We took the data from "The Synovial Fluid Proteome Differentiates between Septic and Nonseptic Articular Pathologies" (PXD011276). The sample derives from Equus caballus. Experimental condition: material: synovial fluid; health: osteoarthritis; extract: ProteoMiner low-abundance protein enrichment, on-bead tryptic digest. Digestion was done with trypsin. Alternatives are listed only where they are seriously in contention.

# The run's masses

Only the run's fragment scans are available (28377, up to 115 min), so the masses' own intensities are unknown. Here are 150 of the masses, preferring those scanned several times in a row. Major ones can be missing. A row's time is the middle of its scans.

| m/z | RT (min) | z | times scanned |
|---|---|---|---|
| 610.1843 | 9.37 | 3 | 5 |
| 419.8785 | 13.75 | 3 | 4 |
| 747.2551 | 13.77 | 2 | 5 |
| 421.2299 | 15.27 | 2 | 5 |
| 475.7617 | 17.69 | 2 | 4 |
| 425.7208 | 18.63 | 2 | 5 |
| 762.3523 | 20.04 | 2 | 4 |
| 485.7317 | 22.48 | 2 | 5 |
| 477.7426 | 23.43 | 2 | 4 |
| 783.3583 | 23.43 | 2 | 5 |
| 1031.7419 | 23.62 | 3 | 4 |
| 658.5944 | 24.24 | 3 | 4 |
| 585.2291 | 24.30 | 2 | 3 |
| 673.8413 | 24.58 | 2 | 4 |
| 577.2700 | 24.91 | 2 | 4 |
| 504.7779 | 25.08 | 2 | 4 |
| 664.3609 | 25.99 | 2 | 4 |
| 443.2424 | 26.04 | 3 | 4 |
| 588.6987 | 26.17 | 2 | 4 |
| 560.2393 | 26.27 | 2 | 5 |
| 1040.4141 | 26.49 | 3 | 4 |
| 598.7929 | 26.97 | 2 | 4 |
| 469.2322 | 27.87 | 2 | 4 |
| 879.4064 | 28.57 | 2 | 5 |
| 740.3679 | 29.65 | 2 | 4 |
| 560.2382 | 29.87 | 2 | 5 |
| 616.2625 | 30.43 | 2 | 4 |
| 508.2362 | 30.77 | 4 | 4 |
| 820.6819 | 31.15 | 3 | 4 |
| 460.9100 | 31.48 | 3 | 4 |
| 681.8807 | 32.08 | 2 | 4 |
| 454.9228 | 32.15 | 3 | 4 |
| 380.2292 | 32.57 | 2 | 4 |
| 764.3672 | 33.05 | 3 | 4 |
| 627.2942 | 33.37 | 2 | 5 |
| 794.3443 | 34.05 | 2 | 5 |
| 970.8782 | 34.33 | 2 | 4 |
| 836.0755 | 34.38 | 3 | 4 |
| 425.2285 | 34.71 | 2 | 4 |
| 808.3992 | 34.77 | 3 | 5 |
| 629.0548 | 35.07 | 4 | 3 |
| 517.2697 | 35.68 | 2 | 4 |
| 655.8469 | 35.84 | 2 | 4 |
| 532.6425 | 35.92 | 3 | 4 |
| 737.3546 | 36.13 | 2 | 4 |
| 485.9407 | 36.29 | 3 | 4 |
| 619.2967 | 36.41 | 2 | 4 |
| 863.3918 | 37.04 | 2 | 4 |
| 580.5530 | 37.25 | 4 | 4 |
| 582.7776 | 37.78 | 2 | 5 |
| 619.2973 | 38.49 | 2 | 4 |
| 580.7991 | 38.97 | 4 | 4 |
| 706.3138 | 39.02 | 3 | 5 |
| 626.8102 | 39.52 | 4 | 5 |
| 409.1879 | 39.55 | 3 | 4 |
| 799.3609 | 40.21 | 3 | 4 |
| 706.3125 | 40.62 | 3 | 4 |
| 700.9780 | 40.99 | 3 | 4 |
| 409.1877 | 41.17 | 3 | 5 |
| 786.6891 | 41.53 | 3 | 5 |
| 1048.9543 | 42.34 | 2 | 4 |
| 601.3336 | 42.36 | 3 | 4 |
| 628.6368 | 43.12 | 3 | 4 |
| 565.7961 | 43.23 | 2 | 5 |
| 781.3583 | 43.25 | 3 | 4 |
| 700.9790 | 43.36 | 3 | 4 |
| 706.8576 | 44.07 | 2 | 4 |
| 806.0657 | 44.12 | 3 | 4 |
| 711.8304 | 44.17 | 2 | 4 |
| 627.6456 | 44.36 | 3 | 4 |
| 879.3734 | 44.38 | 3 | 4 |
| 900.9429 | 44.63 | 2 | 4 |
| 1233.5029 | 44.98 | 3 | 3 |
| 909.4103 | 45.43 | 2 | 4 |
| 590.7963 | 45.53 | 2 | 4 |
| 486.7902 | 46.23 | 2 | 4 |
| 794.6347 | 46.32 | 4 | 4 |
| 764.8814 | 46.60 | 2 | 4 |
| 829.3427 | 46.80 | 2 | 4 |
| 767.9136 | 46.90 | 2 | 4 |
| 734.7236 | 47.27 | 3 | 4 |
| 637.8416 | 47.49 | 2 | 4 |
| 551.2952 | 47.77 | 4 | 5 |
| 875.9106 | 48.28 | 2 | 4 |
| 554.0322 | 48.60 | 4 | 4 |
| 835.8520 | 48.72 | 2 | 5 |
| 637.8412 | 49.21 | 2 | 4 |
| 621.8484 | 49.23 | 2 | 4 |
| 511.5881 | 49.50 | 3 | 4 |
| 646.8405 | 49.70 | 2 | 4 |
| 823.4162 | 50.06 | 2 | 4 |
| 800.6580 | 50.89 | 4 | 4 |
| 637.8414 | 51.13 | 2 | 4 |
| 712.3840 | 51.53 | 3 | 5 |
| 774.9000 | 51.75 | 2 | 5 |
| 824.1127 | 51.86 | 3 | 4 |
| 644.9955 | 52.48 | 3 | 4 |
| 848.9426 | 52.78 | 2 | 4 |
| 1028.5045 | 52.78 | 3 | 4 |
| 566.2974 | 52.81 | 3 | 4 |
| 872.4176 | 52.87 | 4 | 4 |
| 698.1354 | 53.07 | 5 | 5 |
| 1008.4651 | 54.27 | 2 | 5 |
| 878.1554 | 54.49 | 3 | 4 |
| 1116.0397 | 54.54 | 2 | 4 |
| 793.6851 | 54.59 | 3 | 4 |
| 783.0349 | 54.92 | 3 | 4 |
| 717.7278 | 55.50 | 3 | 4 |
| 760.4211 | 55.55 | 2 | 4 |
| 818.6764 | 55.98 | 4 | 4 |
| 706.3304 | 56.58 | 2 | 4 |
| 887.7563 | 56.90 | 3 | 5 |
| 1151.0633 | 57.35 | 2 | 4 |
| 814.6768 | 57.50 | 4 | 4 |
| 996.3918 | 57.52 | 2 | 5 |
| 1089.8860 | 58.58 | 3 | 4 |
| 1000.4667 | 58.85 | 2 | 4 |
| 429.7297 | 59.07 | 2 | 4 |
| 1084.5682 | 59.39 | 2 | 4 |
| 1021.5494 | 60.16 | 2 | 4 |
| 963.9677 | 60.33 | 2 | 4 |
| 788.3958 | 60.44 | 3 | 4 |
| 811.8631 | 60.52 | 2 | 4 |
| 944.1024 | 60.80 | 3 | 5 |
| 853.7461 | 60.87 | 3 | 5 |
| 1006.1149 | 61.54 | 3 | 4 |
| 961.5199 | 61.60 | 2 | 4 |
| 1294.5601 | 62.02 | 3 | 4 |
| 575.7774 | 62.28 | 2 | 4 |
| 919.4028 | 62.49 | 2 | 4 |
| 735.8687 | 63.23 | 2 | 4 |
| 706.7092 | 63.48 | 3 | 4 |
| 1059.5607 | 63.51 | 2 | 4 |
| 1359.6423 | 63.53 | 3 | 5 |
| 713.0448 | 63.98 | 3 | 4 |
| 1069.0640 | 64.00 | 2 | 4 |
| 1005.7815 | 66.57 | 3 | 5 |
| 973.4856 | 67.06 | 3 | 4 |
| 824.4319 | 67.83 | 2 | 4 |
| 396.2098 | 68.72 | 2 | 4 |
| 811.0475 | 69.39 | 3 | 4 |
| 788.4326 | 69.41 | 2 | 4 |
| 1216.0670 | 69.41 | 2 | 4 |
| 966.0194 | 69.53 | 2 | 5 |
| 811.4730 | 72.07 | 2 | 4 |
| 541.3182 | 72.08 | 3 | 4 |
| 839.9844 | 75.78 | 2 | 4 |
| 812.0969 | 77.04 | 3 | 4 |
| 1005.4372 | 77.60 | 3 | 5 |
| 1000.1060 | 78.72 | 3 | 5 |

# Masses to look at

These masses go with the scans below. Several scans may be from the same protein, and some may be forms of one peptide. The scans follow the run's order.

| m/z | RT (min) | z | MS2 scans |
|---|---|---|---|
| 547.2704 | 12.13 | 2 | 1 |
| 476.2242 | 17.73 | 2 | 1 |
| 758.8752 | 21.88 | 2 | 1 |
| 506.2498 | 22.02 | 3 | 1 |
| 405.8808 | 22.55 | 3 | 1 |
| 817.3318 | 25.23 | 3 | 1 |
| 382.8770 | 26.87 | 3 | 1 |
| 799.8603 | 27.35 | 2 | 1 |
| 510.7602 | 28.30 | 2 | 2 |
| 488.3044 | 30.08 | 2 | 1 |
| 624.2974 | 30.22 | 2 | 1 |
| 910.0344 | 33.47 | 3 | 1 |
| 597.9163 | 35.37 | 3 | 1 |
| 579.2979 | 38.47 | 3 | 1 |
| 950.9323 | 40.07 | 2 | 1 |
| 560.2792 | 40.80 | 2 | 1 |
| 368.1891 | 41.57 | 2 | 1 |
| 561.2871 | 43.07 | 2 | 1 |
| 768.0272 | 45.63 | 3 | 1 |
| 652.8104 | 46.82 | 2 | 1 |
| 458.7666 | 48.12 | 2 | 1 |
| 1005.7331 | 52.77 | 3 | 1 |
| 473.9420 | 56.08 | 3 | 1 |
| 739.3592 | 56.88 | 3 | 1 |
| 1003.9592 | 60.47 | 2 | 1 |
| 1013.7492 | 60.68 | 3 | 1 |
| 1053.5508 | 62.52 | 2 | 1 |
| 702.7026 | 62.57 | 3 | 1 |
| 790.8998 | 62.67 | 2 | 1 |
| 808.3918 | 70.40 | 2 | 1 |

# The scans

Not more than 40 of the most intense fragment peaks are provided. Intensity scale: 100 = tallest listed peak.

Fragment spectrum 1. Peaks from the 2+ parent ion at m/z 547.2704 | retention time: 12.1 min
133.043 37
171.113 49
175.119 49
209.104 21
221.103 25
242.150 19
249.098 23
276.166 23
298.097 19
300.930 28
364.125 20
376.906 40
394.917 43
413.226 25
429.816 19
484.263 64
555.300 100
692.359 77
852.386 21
Assigned peaks:
- y1, 175.12
- y2, 276.17
- y3, 413.23
- y4, 484.26
- y5, 555.30
- y6, 692.36
- y7, 852.39
- b2, 171.11
- b3, 242.15
- internal-HA, 209.10
- internal-C[Carbamidomethyl]H, 298.10
- imm C(cam), 133.04
Ranking:
* LGAC[Carbamidomethyl]HAAHTR [firm]
Source protein: Neurogenic locus notch homolog protein 3 (NOTCH3, A0A9L0TNV8)

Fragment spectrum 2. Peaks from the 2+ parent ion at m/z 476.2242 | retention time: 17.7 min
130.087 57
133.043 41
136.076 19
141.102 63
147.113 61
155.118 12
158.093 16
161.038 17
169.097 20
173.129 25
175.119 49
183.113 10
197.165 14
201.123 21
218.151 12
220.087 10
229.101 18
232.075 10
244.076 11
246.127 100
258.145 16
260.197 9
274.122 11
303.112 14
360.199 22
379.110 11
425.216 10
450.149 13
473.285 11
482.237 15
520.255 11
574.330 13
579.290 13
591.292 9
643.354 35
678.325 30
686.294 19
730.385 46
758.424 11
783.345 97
Assigned peaks:
- y1, 147.11
- y2, 218.15
- y5, 520.26
- y6, 591.29
- y7, 678.33
- b2, 274.12
- y1-NH3, 130.09
- y2-NH3, 201.12
- a1, 133.04
- a2, 246.13
- internal-AAC[Carbamidomethyl], 303.11
Ranking:
* C[Carbamidomethyl]LSAAC[Carbamidomethyl]AAK [firm]
Source protein: Neurogenic locus notch homolog protein 3 (NOTCH3, A0A9L0TNV8)

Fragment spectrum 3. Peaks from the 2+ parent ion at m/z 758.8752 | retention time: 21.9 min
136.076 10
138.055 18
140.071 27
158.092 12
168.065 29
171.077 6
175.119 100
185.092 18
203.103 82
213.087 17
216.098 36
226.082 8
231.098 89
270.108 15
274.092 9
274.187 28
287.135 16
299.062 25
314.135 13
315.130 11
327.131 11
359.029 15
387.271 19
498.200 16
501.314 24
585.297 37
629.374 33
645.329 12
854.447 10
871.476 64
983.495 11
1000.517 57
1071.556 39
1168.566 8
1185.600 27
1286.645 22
Assigned peaks:
- y1, 175.12
- y2, 274.19
- y3, 387.27
- y4, 501.31
- y5, 629.37
- y7, 871.48
- y8, 1000.52
- y9, 1071.56
- y10, 1185.60
- y11, 1286.65
- b2, 231.10
- y1-NH3, 158.09
- y7-NH3, 854.45
- y8-NH3, 983.50
- y10-NH3, 1168.57
- b2-H2O, 213.09
- b3-H2O, 314.14
- a2, 203.10
- internal-TN, 216.10
- internal-TNA, 287.14
- internal-NAE, 315.13
Ranking:
* TETNAENQQNLVR [firm]
Source protein: Coagulation factor X (F10, F6TDH5)

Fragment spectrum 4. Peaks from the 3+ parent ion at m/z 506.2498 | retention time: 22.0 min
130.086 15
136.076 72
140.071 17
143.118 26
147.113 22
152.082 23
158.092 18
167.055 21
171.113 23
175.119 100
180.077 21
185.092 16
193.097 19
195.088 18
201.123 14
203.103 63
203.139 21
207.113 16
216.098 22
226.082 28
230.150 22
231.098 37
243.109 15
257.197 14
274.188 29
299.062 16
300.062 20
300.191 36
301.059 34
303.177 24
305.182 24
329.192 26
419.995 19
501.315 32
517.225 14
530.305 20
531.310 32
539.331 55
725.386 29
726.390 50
The same neutral mass as scan 3, in a different charge state and at about the same time. Shared peaks include scan 3's b2, y1, y2 and y4.
Assigned peaks:
- y1, 175.12
- y2, 274.19
- y4, 501.32
- b2, 231.10
- b5, 517.23
- y1-NH3, 158.09
- a2, 203.10
Ranking:
* TETNAENQQNLVR [good]
Source protein: Coagulation factor X (F10, F6TDH5)

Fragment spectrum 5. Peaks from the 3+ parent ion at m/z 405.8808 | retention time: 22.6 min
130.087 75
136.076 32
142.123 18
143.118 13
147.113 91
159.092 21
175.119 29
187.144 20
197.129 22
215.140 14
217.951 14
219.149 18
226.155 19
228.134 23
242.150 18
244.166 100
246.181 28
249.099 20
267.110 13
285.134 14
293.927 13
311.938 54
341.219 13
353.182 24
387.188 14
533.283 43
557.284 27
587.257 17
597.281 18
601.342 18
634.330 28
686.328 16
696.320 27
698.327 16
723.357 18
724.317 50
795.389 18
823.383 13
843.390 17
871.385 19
Assigned peaks:
- y1, 147.11
- y2, 246.18
- y3^2, 197.13
- b4, 557.28
- b5, 686.33
- b6, 823.38
- y1-NH3, 130.09
- a6, 795.39
- internal-WRDE, 587.26
- imm W, 159.09
Ranking:
* VWRDEHFVK [firm]
Source protein: Transferrin receptor protein 1 (TFRC, Q2V905)

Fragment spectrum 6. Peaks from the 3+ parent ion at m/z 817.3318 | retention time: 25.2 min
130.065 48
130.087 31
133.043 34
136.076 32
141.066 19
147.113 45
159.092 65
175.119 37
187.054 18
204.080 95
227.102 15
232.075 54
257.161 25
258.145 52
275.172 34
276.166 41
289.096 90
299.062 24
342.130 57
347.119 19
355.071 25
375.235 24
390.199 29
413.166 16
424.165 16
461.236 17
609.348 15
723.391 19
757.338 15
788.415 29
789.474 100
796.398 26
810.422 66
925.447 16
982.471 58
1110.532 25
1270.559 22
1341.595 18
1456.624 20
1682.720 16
Assigned peaks:
- y1, 175.12
- y2, 276.17
- y3, 375.24
- y5, 609.35
- y7, 723.39
- y8, 810.42
- y9, 925.45
- y10, 982.47
- y11, 1110.53
- y12, 1270.56
- y13, 1341.60
- y14, 1456.62
- y16, 1682.72
- b2, 232.08
- b3, 289.10
- a1, 133.04
- a2, 204.08
- internal-PE, 227.10
- internal-PED, 342.13
- internal-PEDA, 413.17
- imm Y, 136.08
Ranking:
* C[Carbamidomethyl]AGYDSNPEDAC[Carbamidomethyl]QGDSGGPHVTR [firm]
Source protein: Coagulation factor X (F10, F6TDH5)

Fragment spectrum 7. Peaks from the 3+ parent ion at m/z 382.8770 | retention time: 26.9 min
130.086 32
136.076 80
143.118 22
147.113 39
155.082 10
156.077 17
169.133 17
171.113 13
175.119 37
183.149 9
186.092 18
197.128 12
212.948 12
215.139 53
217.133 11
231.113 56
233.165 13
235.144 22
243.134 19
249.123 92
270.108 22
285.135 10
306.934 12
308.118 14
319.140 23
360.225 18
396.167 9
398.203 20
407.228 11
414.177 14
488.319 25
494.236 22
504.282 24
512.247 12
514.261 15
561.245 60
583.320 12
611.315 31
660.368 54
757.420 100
Assigned peaks:
- y1, 147.11
- y3, 360.23
- y4, 488.32
- y6, 660.37
- y7, 757.42
- b2, 243.13
- y1-NH3, 130.09
- a2, 215.14
- internal-PGD, 270.11
- internal-PGDK, 398.20
- internal-PGDKN, 512.25
- internal-PGDKNV, 611.32
Ranking:
* LEFPGDKNVK [firm]
Source protein: Transferrin receptor protein 1 (TFRC, Q2V905)

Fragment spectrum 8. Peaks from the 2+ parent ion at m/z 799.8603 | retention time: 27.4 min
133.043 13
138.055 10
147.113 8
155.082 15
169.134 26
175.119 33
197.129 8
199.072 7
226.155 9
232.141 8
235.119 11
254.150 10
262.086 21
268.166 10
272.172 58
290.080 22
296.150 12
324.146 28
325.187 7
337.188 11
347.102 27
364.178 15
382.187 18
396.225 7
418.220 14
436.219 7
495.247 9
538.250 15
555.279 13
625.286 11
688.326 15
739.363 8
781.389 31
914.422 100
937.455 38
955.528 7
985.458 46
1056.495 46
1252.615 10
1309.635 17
Assigned peaks:
- y1, 175.12
- y2, 272.17
- y6, 688.33
- y8, 914.42
- y9, 985.46
- y10, 1056.50
- y12, 1252.62
- y13, 1309.64
- b2, 290.08
- b3, 347.10
- a1, 133.04
- a2, 262.09
- internal-GP, 155.08
- internal-PV-CO, 169.13
- internal-PV, 197.13
- internal-GPV, 254.15
- internal-PVA, 268.17
- internal-GPVA, 325.19
Ranking:
* C[Carbamidomethyl]EGPVAAPEASEEPR [firm]
Source protein: Neurogenic locus notch homolog protein 3 (NOTCH3, A0A9L0TNV8)

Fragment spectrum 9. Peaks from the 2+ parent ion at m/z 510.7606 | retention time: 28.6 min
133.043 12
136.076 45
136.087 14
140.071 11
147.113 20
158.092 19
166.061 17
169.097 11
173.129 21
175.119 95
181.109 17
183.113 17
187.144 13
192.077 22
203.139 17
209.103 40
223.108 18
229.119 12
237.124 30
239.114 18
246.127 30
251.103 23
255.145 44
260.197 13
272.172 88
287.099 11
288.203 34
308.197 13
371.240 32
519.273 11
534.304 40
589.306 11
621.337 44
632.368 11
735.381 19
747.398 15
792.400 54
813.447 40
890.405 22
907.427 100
Assigned peaks:
- y1, 175.12
- y2, 272.17
- y3, 371.24
- y4, 534.30
- y5, 621.34
- y6, 735.38
- y7, 792.40
- y8, 907.43
- b2, 229.12
- y1-NH3, 158.09
- y2-NH3, 255.15
- y8-NH3, 890.41
- internal-SY-CO, 223.11
- internal-SY, 251.10
- internal-N[Deamidated]GN, 287.10
- imm Y, 136.08
Ranking:
* LN[Deamidated]GNSYVPR [firm]
Source protein: Transferrin receptor protein 1 (TFRC, Q2V905)

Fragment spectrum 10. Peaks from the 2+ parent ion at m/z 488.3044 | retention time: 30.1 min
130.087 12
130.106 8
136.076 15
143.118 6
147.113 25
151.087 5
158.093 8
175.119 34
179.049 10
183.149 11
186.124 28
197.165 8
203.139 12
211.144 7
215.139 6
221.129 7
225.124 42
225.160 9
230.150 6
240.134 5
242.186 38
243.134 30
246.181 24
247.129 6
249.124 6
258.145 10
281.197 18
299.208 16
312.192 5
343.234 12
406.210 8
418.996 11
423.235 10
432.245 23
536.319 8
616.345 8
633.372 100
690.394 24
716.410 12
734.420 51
Assigned peaks:
- y1, 175.12
- y3, 423.24
- y4, 536.32
- y5, 633.37
- y6, 734.42
- b2, 242.19
- b3, 343.23
- y1-NH3, 158.09
- y3-NH3, 406.21
- y5-NH3, 616.35
- y6-H2O, 716.41
- b2-NH3, 225.16
- internal-PI-CO, 183.15
- internal-PI, 211.14
- internal-IT, 215.14
- internal-TF-CO, 221.13
- internal-KT, 230.15
- internal-TF, 249.12
- internal-TPI, 312.19
Ranking:
* LKTPITFR [firm]
Source protein: Coagulation factor X (F10, F6TDH5)

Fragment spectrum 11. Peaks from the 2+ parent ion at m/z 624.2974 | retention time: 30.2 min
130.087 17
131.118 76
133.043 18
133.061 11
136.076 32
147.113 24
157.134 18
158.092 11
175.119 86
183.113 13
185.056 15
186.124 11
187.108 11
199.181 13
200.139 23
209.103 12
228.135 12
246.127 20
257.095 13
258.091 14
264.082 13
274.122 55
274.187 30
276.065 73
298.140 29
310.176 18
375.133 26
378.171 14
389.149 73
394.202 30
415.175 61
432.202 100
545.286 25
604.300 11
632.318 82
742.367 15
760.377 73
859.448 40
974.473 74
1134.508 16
Assigned peaks:
- y1, 175.12
- y3, 432.20
- y4, 545.29
- y5, 632.32
- y6, 760.38
- y7, 859.45
- y8, 974.47
- y9, 1134.51
- b2, 274.12
- b3, 389.15
- y1-NH3, 158.09
- y3-NH3, 415.18
- y6-H2O, 742.37
- a2, 246.13
- internal-VQ-CO, 200.14
- internal-VQ, 228.14
- internal-PC[Carbamidomethyl], 258.09
- internal-C[Carbamidomethyl]D, 276.07
- internal-C[Carbamidomethyl]DV, 375.13
- imm C(cam), 133.04
Ranking:
* LC[Carbamidomethyl]DVQSLPC[Carbamidomethyl]R [firm]
Source protein: Neurogenic locus notch homolog protein 3 (NOTCH3, A0A9L0TNV8)

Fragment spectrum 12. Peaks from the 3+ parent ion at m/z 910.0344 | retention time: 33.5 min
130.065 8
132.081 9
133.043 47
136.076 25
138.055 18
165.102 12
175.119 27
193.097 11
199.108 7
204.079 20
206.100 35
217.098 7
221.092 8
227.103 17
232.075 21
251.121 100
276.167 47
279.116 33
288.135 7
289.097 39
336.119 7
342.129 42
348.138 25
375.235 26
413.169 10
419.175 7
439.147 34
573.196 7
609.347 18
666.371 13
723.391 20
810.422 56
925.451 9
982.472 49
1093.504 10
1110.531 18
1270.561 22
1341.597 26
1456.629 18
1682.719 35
Relative to scan 6, the neutral mass is about 278.11 Da heavier. The peaks in common include scan 6's y8, y9, y10, y11, y12, y13, y14 and y16.
Assigned peaks:
- y1, 175.12
- y2, 276.17
- y3, 375.24
- y5, 609.35
- y6, 666.37
- y7, 723.39
- y8, 810.42
- y9, 925.45
- y10, 982.47
- y11, 1110.53
- y12, 1270.56
- y13, 1341.60
- y14, 1456.63
- y16, 1682.72
- b2, 279.12
- b3, 439.15
- y11-NH3, 1093.50
- a2, 251.12
- internal-GY-CO, 193.10
- internal-PE-CO, 199.11
- internal-C[Carbamidomethyl]A-CO, 204.08
- internal-GY, 221.09
- internal-PE, 227.10
- internal-C[Carbamidomethyl]A, 232.08
- internal-C[Carbamidomethyl]Q, 289.10
- internal-GYD, 336.12
- internal-PED, 342.13
- internal-PEDA, 413.17
- internal-PEDAC[Carbamidomethyl], 573.20
- imm C(cam), 133.04
- imm Y, 136.08
Ranking:
* MFC[Carbamidomethyl]AGYDSNPEDAC[Carbamidomethyl]QGDSGGPHVTR [firm]
Source protein: Coagulation factor X (F10, F6TDH5)

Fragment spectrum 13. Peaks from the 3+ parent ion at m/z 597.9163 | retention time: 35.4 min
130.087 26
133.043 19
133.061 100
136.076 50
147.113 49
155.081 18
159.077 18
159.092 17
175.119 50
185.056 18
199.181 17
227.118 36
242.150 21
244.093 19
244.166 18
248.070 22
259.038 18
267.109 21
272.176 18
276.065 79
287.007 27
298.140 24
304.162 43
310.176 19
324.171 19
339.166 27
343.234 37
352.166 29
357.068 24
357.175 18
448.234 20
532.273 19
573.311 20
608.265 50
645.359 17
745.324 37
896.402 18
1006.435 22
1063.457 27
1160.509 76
Assigned peaks:
- y1, 175.12
- y3, 448.23
- y4, 608.27
- y5, 745.32
- y8, 1006.44
- y9, 1063.46
- y10, 1160.51
- b2, 276.07
- a2, 248.07
- internal-LQD, 357.18
- imm C(cam), 133.04
Ranking:
* DC[Carbamidomethyl]LQDPGGGFHC[Carbamidomethyl]LC[Carbamidomethyl]R [firm]
Source protein: Neurogenic locus notch homolog protein 3 (NOTCH3, A0A9L0TNV8)

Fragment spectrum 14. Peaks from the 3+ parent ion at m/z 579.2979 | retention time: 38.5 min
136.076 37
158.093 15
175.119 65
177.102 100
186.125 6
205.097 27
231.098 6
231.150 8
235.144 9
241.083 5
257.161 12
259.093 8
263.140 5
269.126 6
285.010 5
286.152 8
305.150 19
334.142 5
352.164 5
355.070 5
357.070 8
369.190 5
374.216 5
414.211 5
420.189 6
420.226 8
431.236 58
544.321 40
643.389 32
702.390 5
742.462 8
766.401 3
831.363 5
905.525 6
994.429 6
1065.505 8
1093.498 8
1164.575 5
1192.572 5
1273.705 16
Assigned peaks:
- y1, 175.12
- y3, 374.22
- y4, 431.24
- y5, 544.32
- y6, 643.39
- y7, 742.46
- y8, 905.53
- y11, 1273.71
- y13^2, 766.40
- b2, 205.10
- b3, 334.14
- b7, 831.36
- b8, 994.43
- b9, 1093.50
- b10, 1192.57
- y1-NH3, 158.09
- y2-NH3, 286.15
- y4-NH3, 414.21
- a2, 177.10
- a9, 1065.51
- a10, 1164.58
- internal-EE-CO, 231.10
- internal-YV-CO, 235.14
- internal-EE-H2O, 241.08
- internal-EE, 259.09
- internal-YV, 263.14
- internal-PDR, 369.19
- imm Y, 136.08
Ranking:
* GFEEPDRYVVIGAQR [firm]
Source protein: Transferrin receptor protein 1 (TFRC, Q2V905)

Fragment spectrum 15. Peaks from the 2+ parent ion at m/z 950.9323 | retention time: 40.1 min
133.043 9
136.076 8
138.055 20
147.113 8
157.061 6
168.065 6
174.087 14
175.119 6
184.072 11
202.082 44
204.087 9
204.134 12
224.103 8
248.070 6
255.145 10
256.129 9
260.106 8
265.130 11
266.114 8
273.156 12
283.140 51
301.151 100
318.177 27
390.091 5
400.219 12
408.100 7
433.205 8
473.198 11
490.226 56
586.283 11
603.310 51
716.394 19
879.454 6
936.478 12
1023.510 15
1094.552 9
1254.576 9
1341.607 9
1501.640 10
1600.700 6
Assigned peaks:
- y1, 147.11
- y2, 204.13
- y3, 318.18
- y4, 433.21
- y5, 490.23
- y6, 603.31
- y7, 716.39
- y8, 879.45
- y9, 936.48
- y10, 1023.51
- y11, 1094.55
- y12, 1254.58
- y13, 1341.61
- y14, 1501.64
- y15, 1600.70
- b2, 202.08
- b3, 301.15
- b4, 400.22
- y5-NH3, 473.20
- y6-NH3, 586.28
- b2-H2O, 184.07
- b3-H2O, 283.14
- a2, 174.09
- a3, 273.16
- internal-C[Carbamidomethyl]S, 248.07
- internal-VC[Carbamidomethyl], 260.11
- internal-C[Carbamidomethyl]SC[Carbamidomethyl]-H2O, 390.09
- internal-C[Carbamidomethyl]SC[Carbamidomethyl], 408.10
- imm C(cam), 133.04
- imm Y, 136.08
Ranking:
* NSVVC[Carbamidomethyl]SC[Carbamidomethyl]ASGYILGDNGK [firm]
Source protein: Coagulation factor X (F10, F6TDH5)

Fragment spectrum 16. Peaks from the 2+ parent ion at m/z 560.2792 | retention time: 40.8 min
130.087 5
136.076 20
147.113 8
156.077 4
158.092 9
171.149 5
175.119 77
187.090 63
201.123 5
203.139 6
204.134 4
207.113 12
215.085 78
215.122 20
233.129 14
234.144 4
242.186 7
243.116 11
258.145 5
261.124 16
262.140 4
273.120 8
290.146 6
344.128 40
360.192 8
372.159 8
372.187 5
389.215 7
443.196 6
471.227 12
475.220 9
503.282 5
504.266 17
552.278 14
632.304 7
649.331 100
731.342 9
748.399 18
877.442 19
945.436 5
Assigned peaks:
- y1, 175.12
- y2, 290.15
- y3, 389.22
- y4, 552.28
- y5, 649.33
- y6, 748.40
- b2, 261.12
- b3, 372.16
- b4, 471.23
- b6, 731.34
- b8, 945.44
- y1-NH3, 158.09
- y2-NH3, 273.12
- y3-NH3, 372.19
- y5-NH3, 632.30
- b2-H2O, 243.12
- a2, 233.13
- internal-VPY, 360.19
- internal-PYVD, 475.22
- imm Y, 136.08
Ranking:
* M[Oxidation]LE[Dehydrated]VPYVDR [tentative]
Source protein: Coagulation factor X (F10, F6TDH5), if the peptide is right

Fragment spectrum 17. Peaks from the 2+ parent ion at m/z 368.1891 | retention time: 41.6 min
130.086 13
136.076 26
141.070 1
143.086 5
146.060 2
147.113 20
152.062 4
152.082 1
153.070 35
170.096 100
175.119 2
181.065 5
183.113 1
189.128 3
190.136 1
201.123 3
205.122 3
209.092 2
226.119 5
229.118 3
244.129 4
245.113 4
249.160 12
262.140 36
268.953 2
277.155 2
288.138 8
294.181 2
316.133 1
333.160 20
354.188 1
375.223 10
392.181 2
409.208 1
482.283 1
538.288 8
Assigned peaks: no ion series assigned
Ranking: unknown

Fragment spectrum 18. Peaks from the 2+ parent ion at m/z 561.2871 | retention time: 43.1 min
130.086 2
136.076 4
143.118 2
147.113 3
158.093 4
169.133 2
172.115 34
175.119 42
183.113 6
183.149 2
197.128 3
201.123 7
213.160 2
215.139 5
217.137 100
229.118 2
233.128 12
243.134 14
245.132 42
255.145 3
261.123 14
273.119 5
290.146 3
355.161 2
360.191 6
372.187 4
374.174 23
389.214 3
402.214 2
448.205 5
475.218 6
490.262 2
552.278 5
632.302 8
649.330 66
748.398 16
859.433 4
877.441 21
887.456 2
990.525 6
Assigned peaks:
- y1, 175.12
- y2, 290.15
- y3, 389.21
- y4, 552.28
- y5, 649.33
- y6, 748.40
- y7, 877.44
- y8, 990.53
- b2, 245.13
- b3, 374.17
- y1-NH3, 158.09
- y2-NH3, 273.12
- y3-NH3, 372.19
- y5-NH3, 632.30
- y7-H2O, 859.43
- a2, 217.14
- internal-VP-CO, 169.13
- internal-VP, 197.13
- internal-EV-CO, 201.12
- internal-LE-CO, 215.14
- internal-EV, 229.12
- internal-PY-CO, 233.13
- internal-LE, 243.13
- internal-PY, 261.12
- internal-VPY, 360.19
- internal-PYVD, 475.22
- imm Y, 136.08
Ranking:
* MLEVPYVDR [firm]
Source protein: Coagulation factor X (F10, F6TDH5)

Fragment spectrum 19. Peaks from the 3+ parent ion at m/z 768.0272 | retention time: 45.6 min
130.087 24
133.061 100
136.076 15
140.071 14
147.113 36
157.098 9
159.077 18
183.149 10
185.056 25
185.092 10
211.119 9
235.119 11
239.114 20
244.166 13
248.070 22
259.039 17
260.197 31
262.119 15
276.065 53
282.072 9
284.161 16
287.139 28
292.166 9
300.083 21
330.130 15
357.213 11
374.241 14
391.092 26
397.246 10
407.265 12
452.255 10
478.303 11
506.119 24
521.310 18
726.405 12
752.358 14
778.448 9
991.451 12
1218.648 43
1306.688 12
Assigned peaks: no ion series assigned
Ranking: no peptide assigned

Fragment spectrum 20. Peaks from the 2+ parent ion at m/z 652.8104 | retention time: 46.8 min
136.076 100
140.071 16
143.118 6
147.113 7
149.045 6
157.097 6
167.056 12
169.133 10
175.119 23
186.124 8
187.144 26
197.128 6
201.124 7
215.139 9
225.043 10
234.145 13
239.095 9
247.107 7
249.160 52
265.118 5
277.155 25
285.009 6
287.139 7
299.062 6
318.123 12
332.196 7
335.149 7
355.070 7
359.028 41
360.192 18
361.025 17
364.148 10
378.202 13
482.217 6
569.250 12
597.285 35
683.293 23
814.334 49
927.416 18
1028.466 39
Assigned peaks:
- y1, 175.12
- y2, 335.15
- y3, 482.22
- y4, 569.25
- y5, 683.29
- y6, 814.33
- y7, 927.42
- y8, 1028.47
- b2, 277.16
- b3, 378.20
- y2-NH3, 318.12
- b3-H2O, 360.19
- a2, 249.16
- internal-TI-CO, 187.14
- internal-TI-H2O, 197.13
- internal-TI, 215.14
- internal-YT-H2O, 247.11
- internal-YT, 265.12
- imm Y, 136.08
Ranking:
* LYTIMNSFC[Carbamidomethyl]R [firm]
Source protein: Cytokine like 1 (CYTL1, F6WCB7)

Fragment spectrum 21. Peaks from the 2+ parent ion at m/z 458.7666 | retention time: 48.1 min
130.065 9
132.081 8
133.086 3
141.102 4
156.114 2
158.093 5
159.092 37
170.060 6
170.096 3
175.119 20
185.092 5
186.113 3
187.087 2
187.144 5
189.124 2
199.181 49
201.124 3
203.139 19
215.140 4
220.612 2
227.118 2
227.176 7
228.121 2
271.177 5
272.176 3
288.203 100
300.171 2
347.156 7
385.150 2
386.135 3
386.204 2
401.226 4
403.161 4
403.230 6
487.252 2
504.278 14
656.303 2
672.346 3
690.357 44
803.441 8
Assigned peaks:
- y1, 175.12
- y2, 288.20
- y3, 403.23
- y4, 504.28
- y5, 690.36
- y6, 803.44
- b2, 227.18
- y1-NH3, 158.09
- y2-NH3, 271.18
- y3-NH3, 386.20
- y4-NH3, 487.25
- y5-H2O, 672.35
- a2, 199.18
- internal-LW-CO, 272.18
- internal-LW, 300.17
- internal-WTD-H2O, 385.15
- internal-WTD, 403.16
- imm W, 159.09
Ranking:
* LLWTDLR [firm]
Source protein: Transferrin receptor protein 1 (TFRC, Q2V905)

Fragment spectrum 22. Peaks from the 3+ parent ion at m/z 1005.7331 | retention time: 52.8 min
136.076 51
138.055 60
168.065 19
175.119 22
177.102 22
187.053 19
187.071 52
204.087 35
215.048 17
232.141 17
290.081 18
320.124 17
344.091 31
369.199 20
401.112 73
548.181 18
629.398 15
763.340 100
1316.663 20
Assigned peaks:
- y1, 175.12
- y2, 232.14
- y3, 369.20
- y6, 763.34
- b2, 215.05
- b3, 344.09
- b4, 401.11
- b5, 548.18
- a2, 187.05
- internal-EG, 187.07
- internal-C[Carbamidomethyl]E, 290.08
Ranking:
* C[Pyro-carbamidomethyl]AEGFEGTLC[Carbamidomethyl]ELNVDDC[Carbamidomethyl]SPDPC[Carbamidomethyl]HHGR [tentative]
Source protein: Neurogenic locus notch homolog protein 3 (NOTCH3, A0A9L0TNV8), if the peptide is right

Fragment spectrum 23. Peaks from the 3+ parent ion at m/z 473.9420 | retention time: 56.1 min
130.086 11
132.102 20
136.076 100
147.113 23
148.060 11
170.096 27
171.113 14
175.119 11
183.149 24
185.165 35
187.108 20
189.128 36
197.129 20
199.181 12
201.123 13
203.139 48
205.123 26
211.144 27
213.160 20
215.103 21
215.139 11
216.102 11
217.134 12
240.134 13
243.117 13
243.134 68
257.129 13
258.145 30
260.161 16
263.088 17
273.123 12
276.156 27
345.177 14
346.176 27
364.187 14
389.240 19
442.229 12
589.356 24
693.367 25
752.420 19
Assigned peaks:
- y1, 147.11
- y2, 276.16
- y3, 389.24
- y5, 589.36
- y6, 752.42
- b2, 187.11
- b3, 258.15
- b4, 345.18
- b5, 442.23
- y1-NH3, 130.09
- b3-H2O, 240.13
- internal-LYS-H2O, 346.18
- internal-LYS, 364.19
- imm Y, 136.08
Ranking:
* VSASPLLYSLIEK [firm]
Source protein: Transferrin receptor protein 1 (TFRC, Q2V905)

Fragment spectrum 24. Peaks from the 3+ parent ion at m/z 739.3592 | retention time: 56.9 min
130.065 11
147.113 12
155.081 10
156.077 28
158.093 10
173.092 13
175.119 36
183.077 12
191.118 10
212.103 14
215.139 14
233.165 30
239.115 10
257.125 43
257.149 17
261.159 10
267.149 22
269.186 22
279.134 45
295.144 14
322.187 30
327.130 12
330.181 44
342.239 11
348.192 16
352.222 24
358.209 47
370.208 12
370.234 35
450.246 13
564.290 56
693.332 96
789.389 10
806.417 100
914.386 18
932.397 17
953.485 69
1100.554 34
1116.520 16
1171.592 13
Assigned peaks:
- y1, 175.12
- y2, 322.19
- y3, 450.25
- y4, 564.29
- y5, 693.33
- y6, 806.42
- y7, 953.49
- y8, 1100.55
- y9, 1171.59
- b9, 932.40
- b11, 1116.52
- y1-NH3, 158.09
- y6-NH3, 789.39
- b2-H2O, 183.08
- b4-H2O, 327.13
- b9-H2O, 914.39
- a2, 173.09
- internal-FI-CO, 233.17
- internal-FI, 261.16
- internal-FF-CO, 267.15
- internal-FF, 295.14
Ranking:
* EAGSQKDESLAFFIENQFR [firm]
Source protein: Transferrin receptor protein 1 (TFRC, Q2V905)

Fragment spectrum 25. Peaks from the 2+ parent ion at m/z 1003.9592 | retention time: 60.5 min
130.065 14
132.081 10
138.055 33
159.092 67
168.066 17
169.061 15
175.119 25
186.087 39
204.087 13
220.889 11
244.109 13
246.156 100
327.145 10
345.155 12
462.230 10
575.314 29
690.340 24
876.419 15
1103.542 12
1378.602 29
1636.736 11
Assigned peaks:
- y1, 175.12
- y2, 246.16
- y4, 462.23
- y5, 575.31
- y6, 690.34
- y7, 876.42
- y9, 1103.54
- y11, 1378.60
- b2, 186.09
- b2-NH3, 169.06
- internal-WG, 244.11
- internal-WGT-H2O, 327.15
- internal-WGT, 345.16
- imm W, 159.09
Ranking:
* GQWGTVC[Carbamidomethyl]DNLWDLTDAR [firm]
Source protein: Galectin-3-binding protein (LGALS3BP, A0A3Q2I8H8)

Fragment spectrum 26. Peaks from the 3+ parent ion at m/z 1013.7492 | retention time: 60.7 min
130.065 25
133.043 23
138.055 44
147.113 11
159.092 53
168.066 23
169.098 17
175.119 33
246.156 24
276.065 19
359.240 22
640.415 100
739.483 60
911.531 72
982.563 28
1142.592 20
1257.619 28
Assigned peaks:
- y1, 175.12
- y2, 246.16
- y3, 359.24
- y6, 640.42
- y7, 739.48
- y9, 911.53
- y10, 982.56
- y11, 1142.59
- y12, 1257.62
- b2, 276.07
- a1, 133.04
- internal-PA, 169.10
- imm W, 159.09
Ranking:
* C[Carbamidomethyl]DQGC[Carbamidomethyl]NTEEC[Carbamidomethyl]GWDGLDC[Carbamidomethyl]AGDVPALLAR [good]
Source protein: Neurogenic locus notch homolog protein 3 (NOTCH3, A0A9L0TNV8)

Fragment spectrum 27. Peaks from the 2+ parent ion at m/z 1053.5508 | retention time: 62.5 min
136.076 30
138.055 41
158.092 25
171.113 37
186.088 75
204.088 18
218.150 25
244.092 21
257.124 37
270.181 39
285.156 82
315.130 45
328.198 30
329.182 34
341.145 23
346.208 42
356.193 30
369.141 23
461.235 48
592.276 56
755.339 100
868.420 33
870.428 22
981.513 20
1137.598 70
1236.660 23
Assigned peaks:
- y2, 218.15
- y3, 346.21
- y4, 461.24
- y5, 592.28
- y6, 755.34
- y7, 868.42
- y8, 981.51
- y10, 1137.60
- y11, 1236.66
- b2, 171.11
- b3, 285.16
- b4, 356.19
- b9, 870.43
- y3-H2O, 328.20
- y3-NH3, 329.18
- internal-AN-CO, 158.09
- internal-AN, 186.09
- internal-DQ, 244.09
- internal-ANA, 257.12
- internal-GVL, 270.18
- internal-NAE, 315.13
- imm Y, 136.08
Ranking:
* VANAESLNAVGVLIYMDQAK [firm]
Source protein: Transferrin receptor protein 1 (TFRC, Q2V905)

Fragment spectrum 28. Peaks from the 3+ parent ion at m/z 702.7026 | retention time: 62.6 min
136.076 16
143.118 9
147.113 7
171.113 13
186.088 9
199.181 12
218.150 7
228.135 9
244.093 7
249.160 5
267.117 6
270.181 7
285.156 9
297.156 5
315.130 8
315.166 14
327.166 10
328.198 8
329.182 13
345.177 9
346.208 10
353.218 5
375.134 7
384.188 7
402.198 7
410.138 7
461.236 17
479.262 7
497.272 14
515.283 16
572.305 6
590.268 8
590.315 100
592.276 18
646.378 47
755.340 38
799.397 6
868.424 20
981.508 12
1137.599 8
The same neutral mass as scan 27, at another charge and at about the same time. Recurring here: scan 27's y2, y3, y4, y5, y6, y7, y8 and y10.
Assigned peaks:
- y1, 147.11
- y2, 218.15
- y3, 346.21
- y4, 461.24
- y5, 592.28
- y6, 755.34
- y7, 868.42
- y8, 981.51
- y10, 1137.60
- b2, 171.11
- b3, 285.16
- b8, 799.40
- y3-H2O, 328.20
- y3-NH3, 329.18
- a2, 143.12
- internal-AVG, 228.14
- internal-GVL, 270.18
- internal-SLN-H2O, 297.16
- internal-NAE, 315.13
- internal-SLN, 315.17
- internal-MDQ, 375.13
- internal-YMD, 410.14
- imm Y, 136.08
Ranking:
* VANAESLNAVGVLIYMDQAK [firm]
Source protein: Transferrin receptor protein 1 (TFRC, Q2V905)

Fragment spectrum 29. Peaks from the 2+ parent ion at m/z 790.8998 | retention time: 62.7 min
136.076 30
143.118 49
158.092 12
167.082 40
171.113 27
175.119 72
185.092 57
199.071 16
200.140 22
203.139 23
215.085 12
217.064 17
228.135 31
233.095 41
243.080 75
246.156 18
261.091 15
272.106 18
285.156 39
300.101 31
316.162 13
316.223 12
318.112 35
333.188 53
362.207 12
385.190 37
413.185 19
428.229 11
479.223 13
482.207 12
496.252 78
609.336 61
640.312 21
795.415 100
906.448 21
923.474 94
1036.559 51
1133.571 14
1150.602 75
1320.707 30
Assigned peaks:
- y1, 175.12
- y2, 246.16
- y3, 333.19
- y4, 496.25
- y5, 609.34
- y6, 795.42
- y7, 923.47
- y8, 1036.56
- y9, 1150.60
- y11, 1320.71
- b2, 261.09
- b3, 318.11
- y1-NH3, 158.09
- y3-NH3, 316.16
- y4-NH3, 479.22
- y7-NH3, 906.45
- y9-NH3, 1133.57
- b2-H2O, 243.08
- b3-H2O, 300.10
- b4-H2O, 413.19
- b6-H2O, 640.31
- a2, 233.10
- internal-GL-CO, 143.12
- internal-GL, 171.11
- internal-LN-CO, 200.14
- internal-LN, 228.14
- internal-GLN, 285.16
- internal-LQW, 428.23
- imm Y, 136.08
Ranking:
* EMGLNLQWLYSAR [firm]
Source protein: Transferrin receptor protein 1 (TFRC, Q2V905)

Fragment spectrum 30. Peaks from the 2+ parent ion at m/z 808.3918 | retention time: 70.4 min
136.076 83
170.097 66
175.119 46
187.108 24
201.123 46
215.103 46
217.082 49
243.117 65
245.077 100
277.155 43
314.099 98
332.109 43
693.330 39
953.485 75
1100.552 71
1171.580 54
Relative to scan 24, this peptide measures about 600.29 Da lighter. Recurring here: that scan's y1, y5, y7, y8 and y9. Moved by the same mass: that scan's b9 to 332.11 (b3 here).
Assigned peaks:
- y1, 175.12
- y5, 693.33
- y7, 953.49
- y8, 1100.55
- y9, 1171.58
- b2, 245.08
- b3, 332.11
- b3-H2O, 314.10
- a2, 217.08
- internal-SL, 201.12
Ranking:
* DESLAFFIENQFR [firm]
Source protein: Transferrin receptor protein 1 (TFRC, Q2V905)

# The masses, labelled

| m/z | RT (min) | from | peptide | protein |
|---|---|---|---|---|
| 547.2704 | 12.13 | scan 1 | LGAC[Carbamidomethyl]HAAHTR | NOTCH3 |
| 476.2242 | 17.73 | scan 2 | C[Carbamidomethyl]LSAAC[Carbamidomethyl]AAK | NOTCH3 |
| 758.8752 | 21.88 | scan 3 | TETNAENQQNLVR | F10 |
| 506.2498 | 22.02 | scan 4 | TETNAENQQNLVR | F10 |
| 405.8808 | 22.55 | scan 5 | VWRDEHFVK | TFRC |
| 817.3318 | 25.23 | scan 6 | C[Carbamidomethyl]AGYDSNPEDAC[Carbamidomethyl]QGDSGGPHVTR | F10 |
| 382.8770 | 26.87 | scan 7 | LEFPGDKNVK | TFRC |
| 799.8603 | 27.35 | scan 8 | C[Carbamidomethyl]EGPVAAPEASEEPR | NOTCH3 |
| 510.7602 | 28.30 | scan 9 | LN[Deamidated]GNSYVPR | TFRC |
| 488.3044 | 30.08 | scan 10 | LKTPITFR | F10 |
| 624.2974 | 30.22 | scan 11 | LC[Carbamidomethyl]DVQSLPC[Carbamidomethyl]R | NOTCH3 |
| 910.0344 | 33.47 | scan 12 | MFC[Carbamidomethyl]AGYDSNPEDAC[Carbamidomethyl]QGDSGGPHVTR | F10 |
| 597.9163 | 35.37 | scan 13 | DC[Carbamidomethyl]LQDPGGGFHC[Carbamidomethyl]LC[Carbamidomethyl]R | NOTCH3 |
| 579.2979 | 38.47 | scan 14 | GFEEPDRYVVIGAQR | TFRC |
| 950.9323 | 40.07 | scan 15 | NSVVC[Carbamidomethyl]SC[Carbamidomethyl]ASGYILGDNGK | F10 |
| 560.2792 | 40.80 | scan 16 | M[Oxidation]LE[Dehydrated]VPYVDR (only a guess) | F10, if the peptide is right |
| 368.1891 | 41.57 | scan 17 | unlabelled | - |
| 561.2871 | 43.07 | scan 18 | MLEVPYVDR | F10 |
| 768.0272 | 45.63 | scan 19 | unlabelled | - |
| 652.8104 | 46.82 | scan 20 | LYTIMNSFC[Carbamidomethyl]R | CYTL1 |
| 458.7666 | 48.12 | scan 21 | LLWTDLR | TFRC |
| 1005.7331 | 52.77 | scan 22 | C[Pyro-carbamidomethyl]AEGFEGTLC[Carbamidomethyl]ELNVDDC[Carbamidomethyl]SPDPC[Carbamidomethyl]HHGR (only a guess) | NOTCH3, if the peptide is right |
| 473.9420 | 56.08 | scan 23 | VSASPLLYSLIEK | TFRC |
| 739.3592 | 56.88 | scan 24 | EAGSQKDESLAFFIENQFR | TFRC |
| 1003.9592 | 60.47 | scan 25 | GQWGTVC[Carbamidomethyl]DNLWDLTDAR | LGALS3BP |
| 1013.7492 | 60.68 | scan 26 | C[Carbamidomethyl]DQGC[Carbamidomethyl]NTEEC[Carbamidomethyl]GWDGLDC[Carbamidomethyl]AGDVPALLAR | NOTCH3 |
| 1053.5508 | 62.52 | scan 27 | VANAESLNAVGVLIYMDQAK | TFRC |
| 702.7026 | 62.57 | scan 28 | VANAESLNAVGVLIYMDQAK | TFRC |
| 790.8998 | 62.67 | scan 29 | EMGLNLQWLYSAR | TFRC |
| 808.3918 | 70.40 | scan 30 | DESLAFFIENQFR | TFRC |

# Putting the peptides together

- Scans 1, 2, 8, 11, 13 and 26: 6 peptides of Neurogenic locus notch homolog protein 3 (NOTCH3, A0A9L0TNV8). These scans cover residues 1181-1190, 1360-1384, 1521-1544 and 1632-1658 of its 2486 residues. Scan 22 may belong here too.
- Scans 3, 4, 6, 10, 12, 15 and 18: 6 peptides of Coagulation factor X (F10, F6TDH5). These scans cover residues 145-162, 223-235, 329-336, 380-388 and 403-427 of its 485 residues. Scan 16 may belong here too.
- Scans 5, 7, 9, 14, 21, 23, 24, 27, 28, 29 and 30: 10 peptides of Transferrin receptor protein 1 (TFRC, Q2V905). These scans cover residues 128-134, 153-180, 187-195, 275-294, 372-381, 402-416, 503-515 and 641-653 of its 767 residues.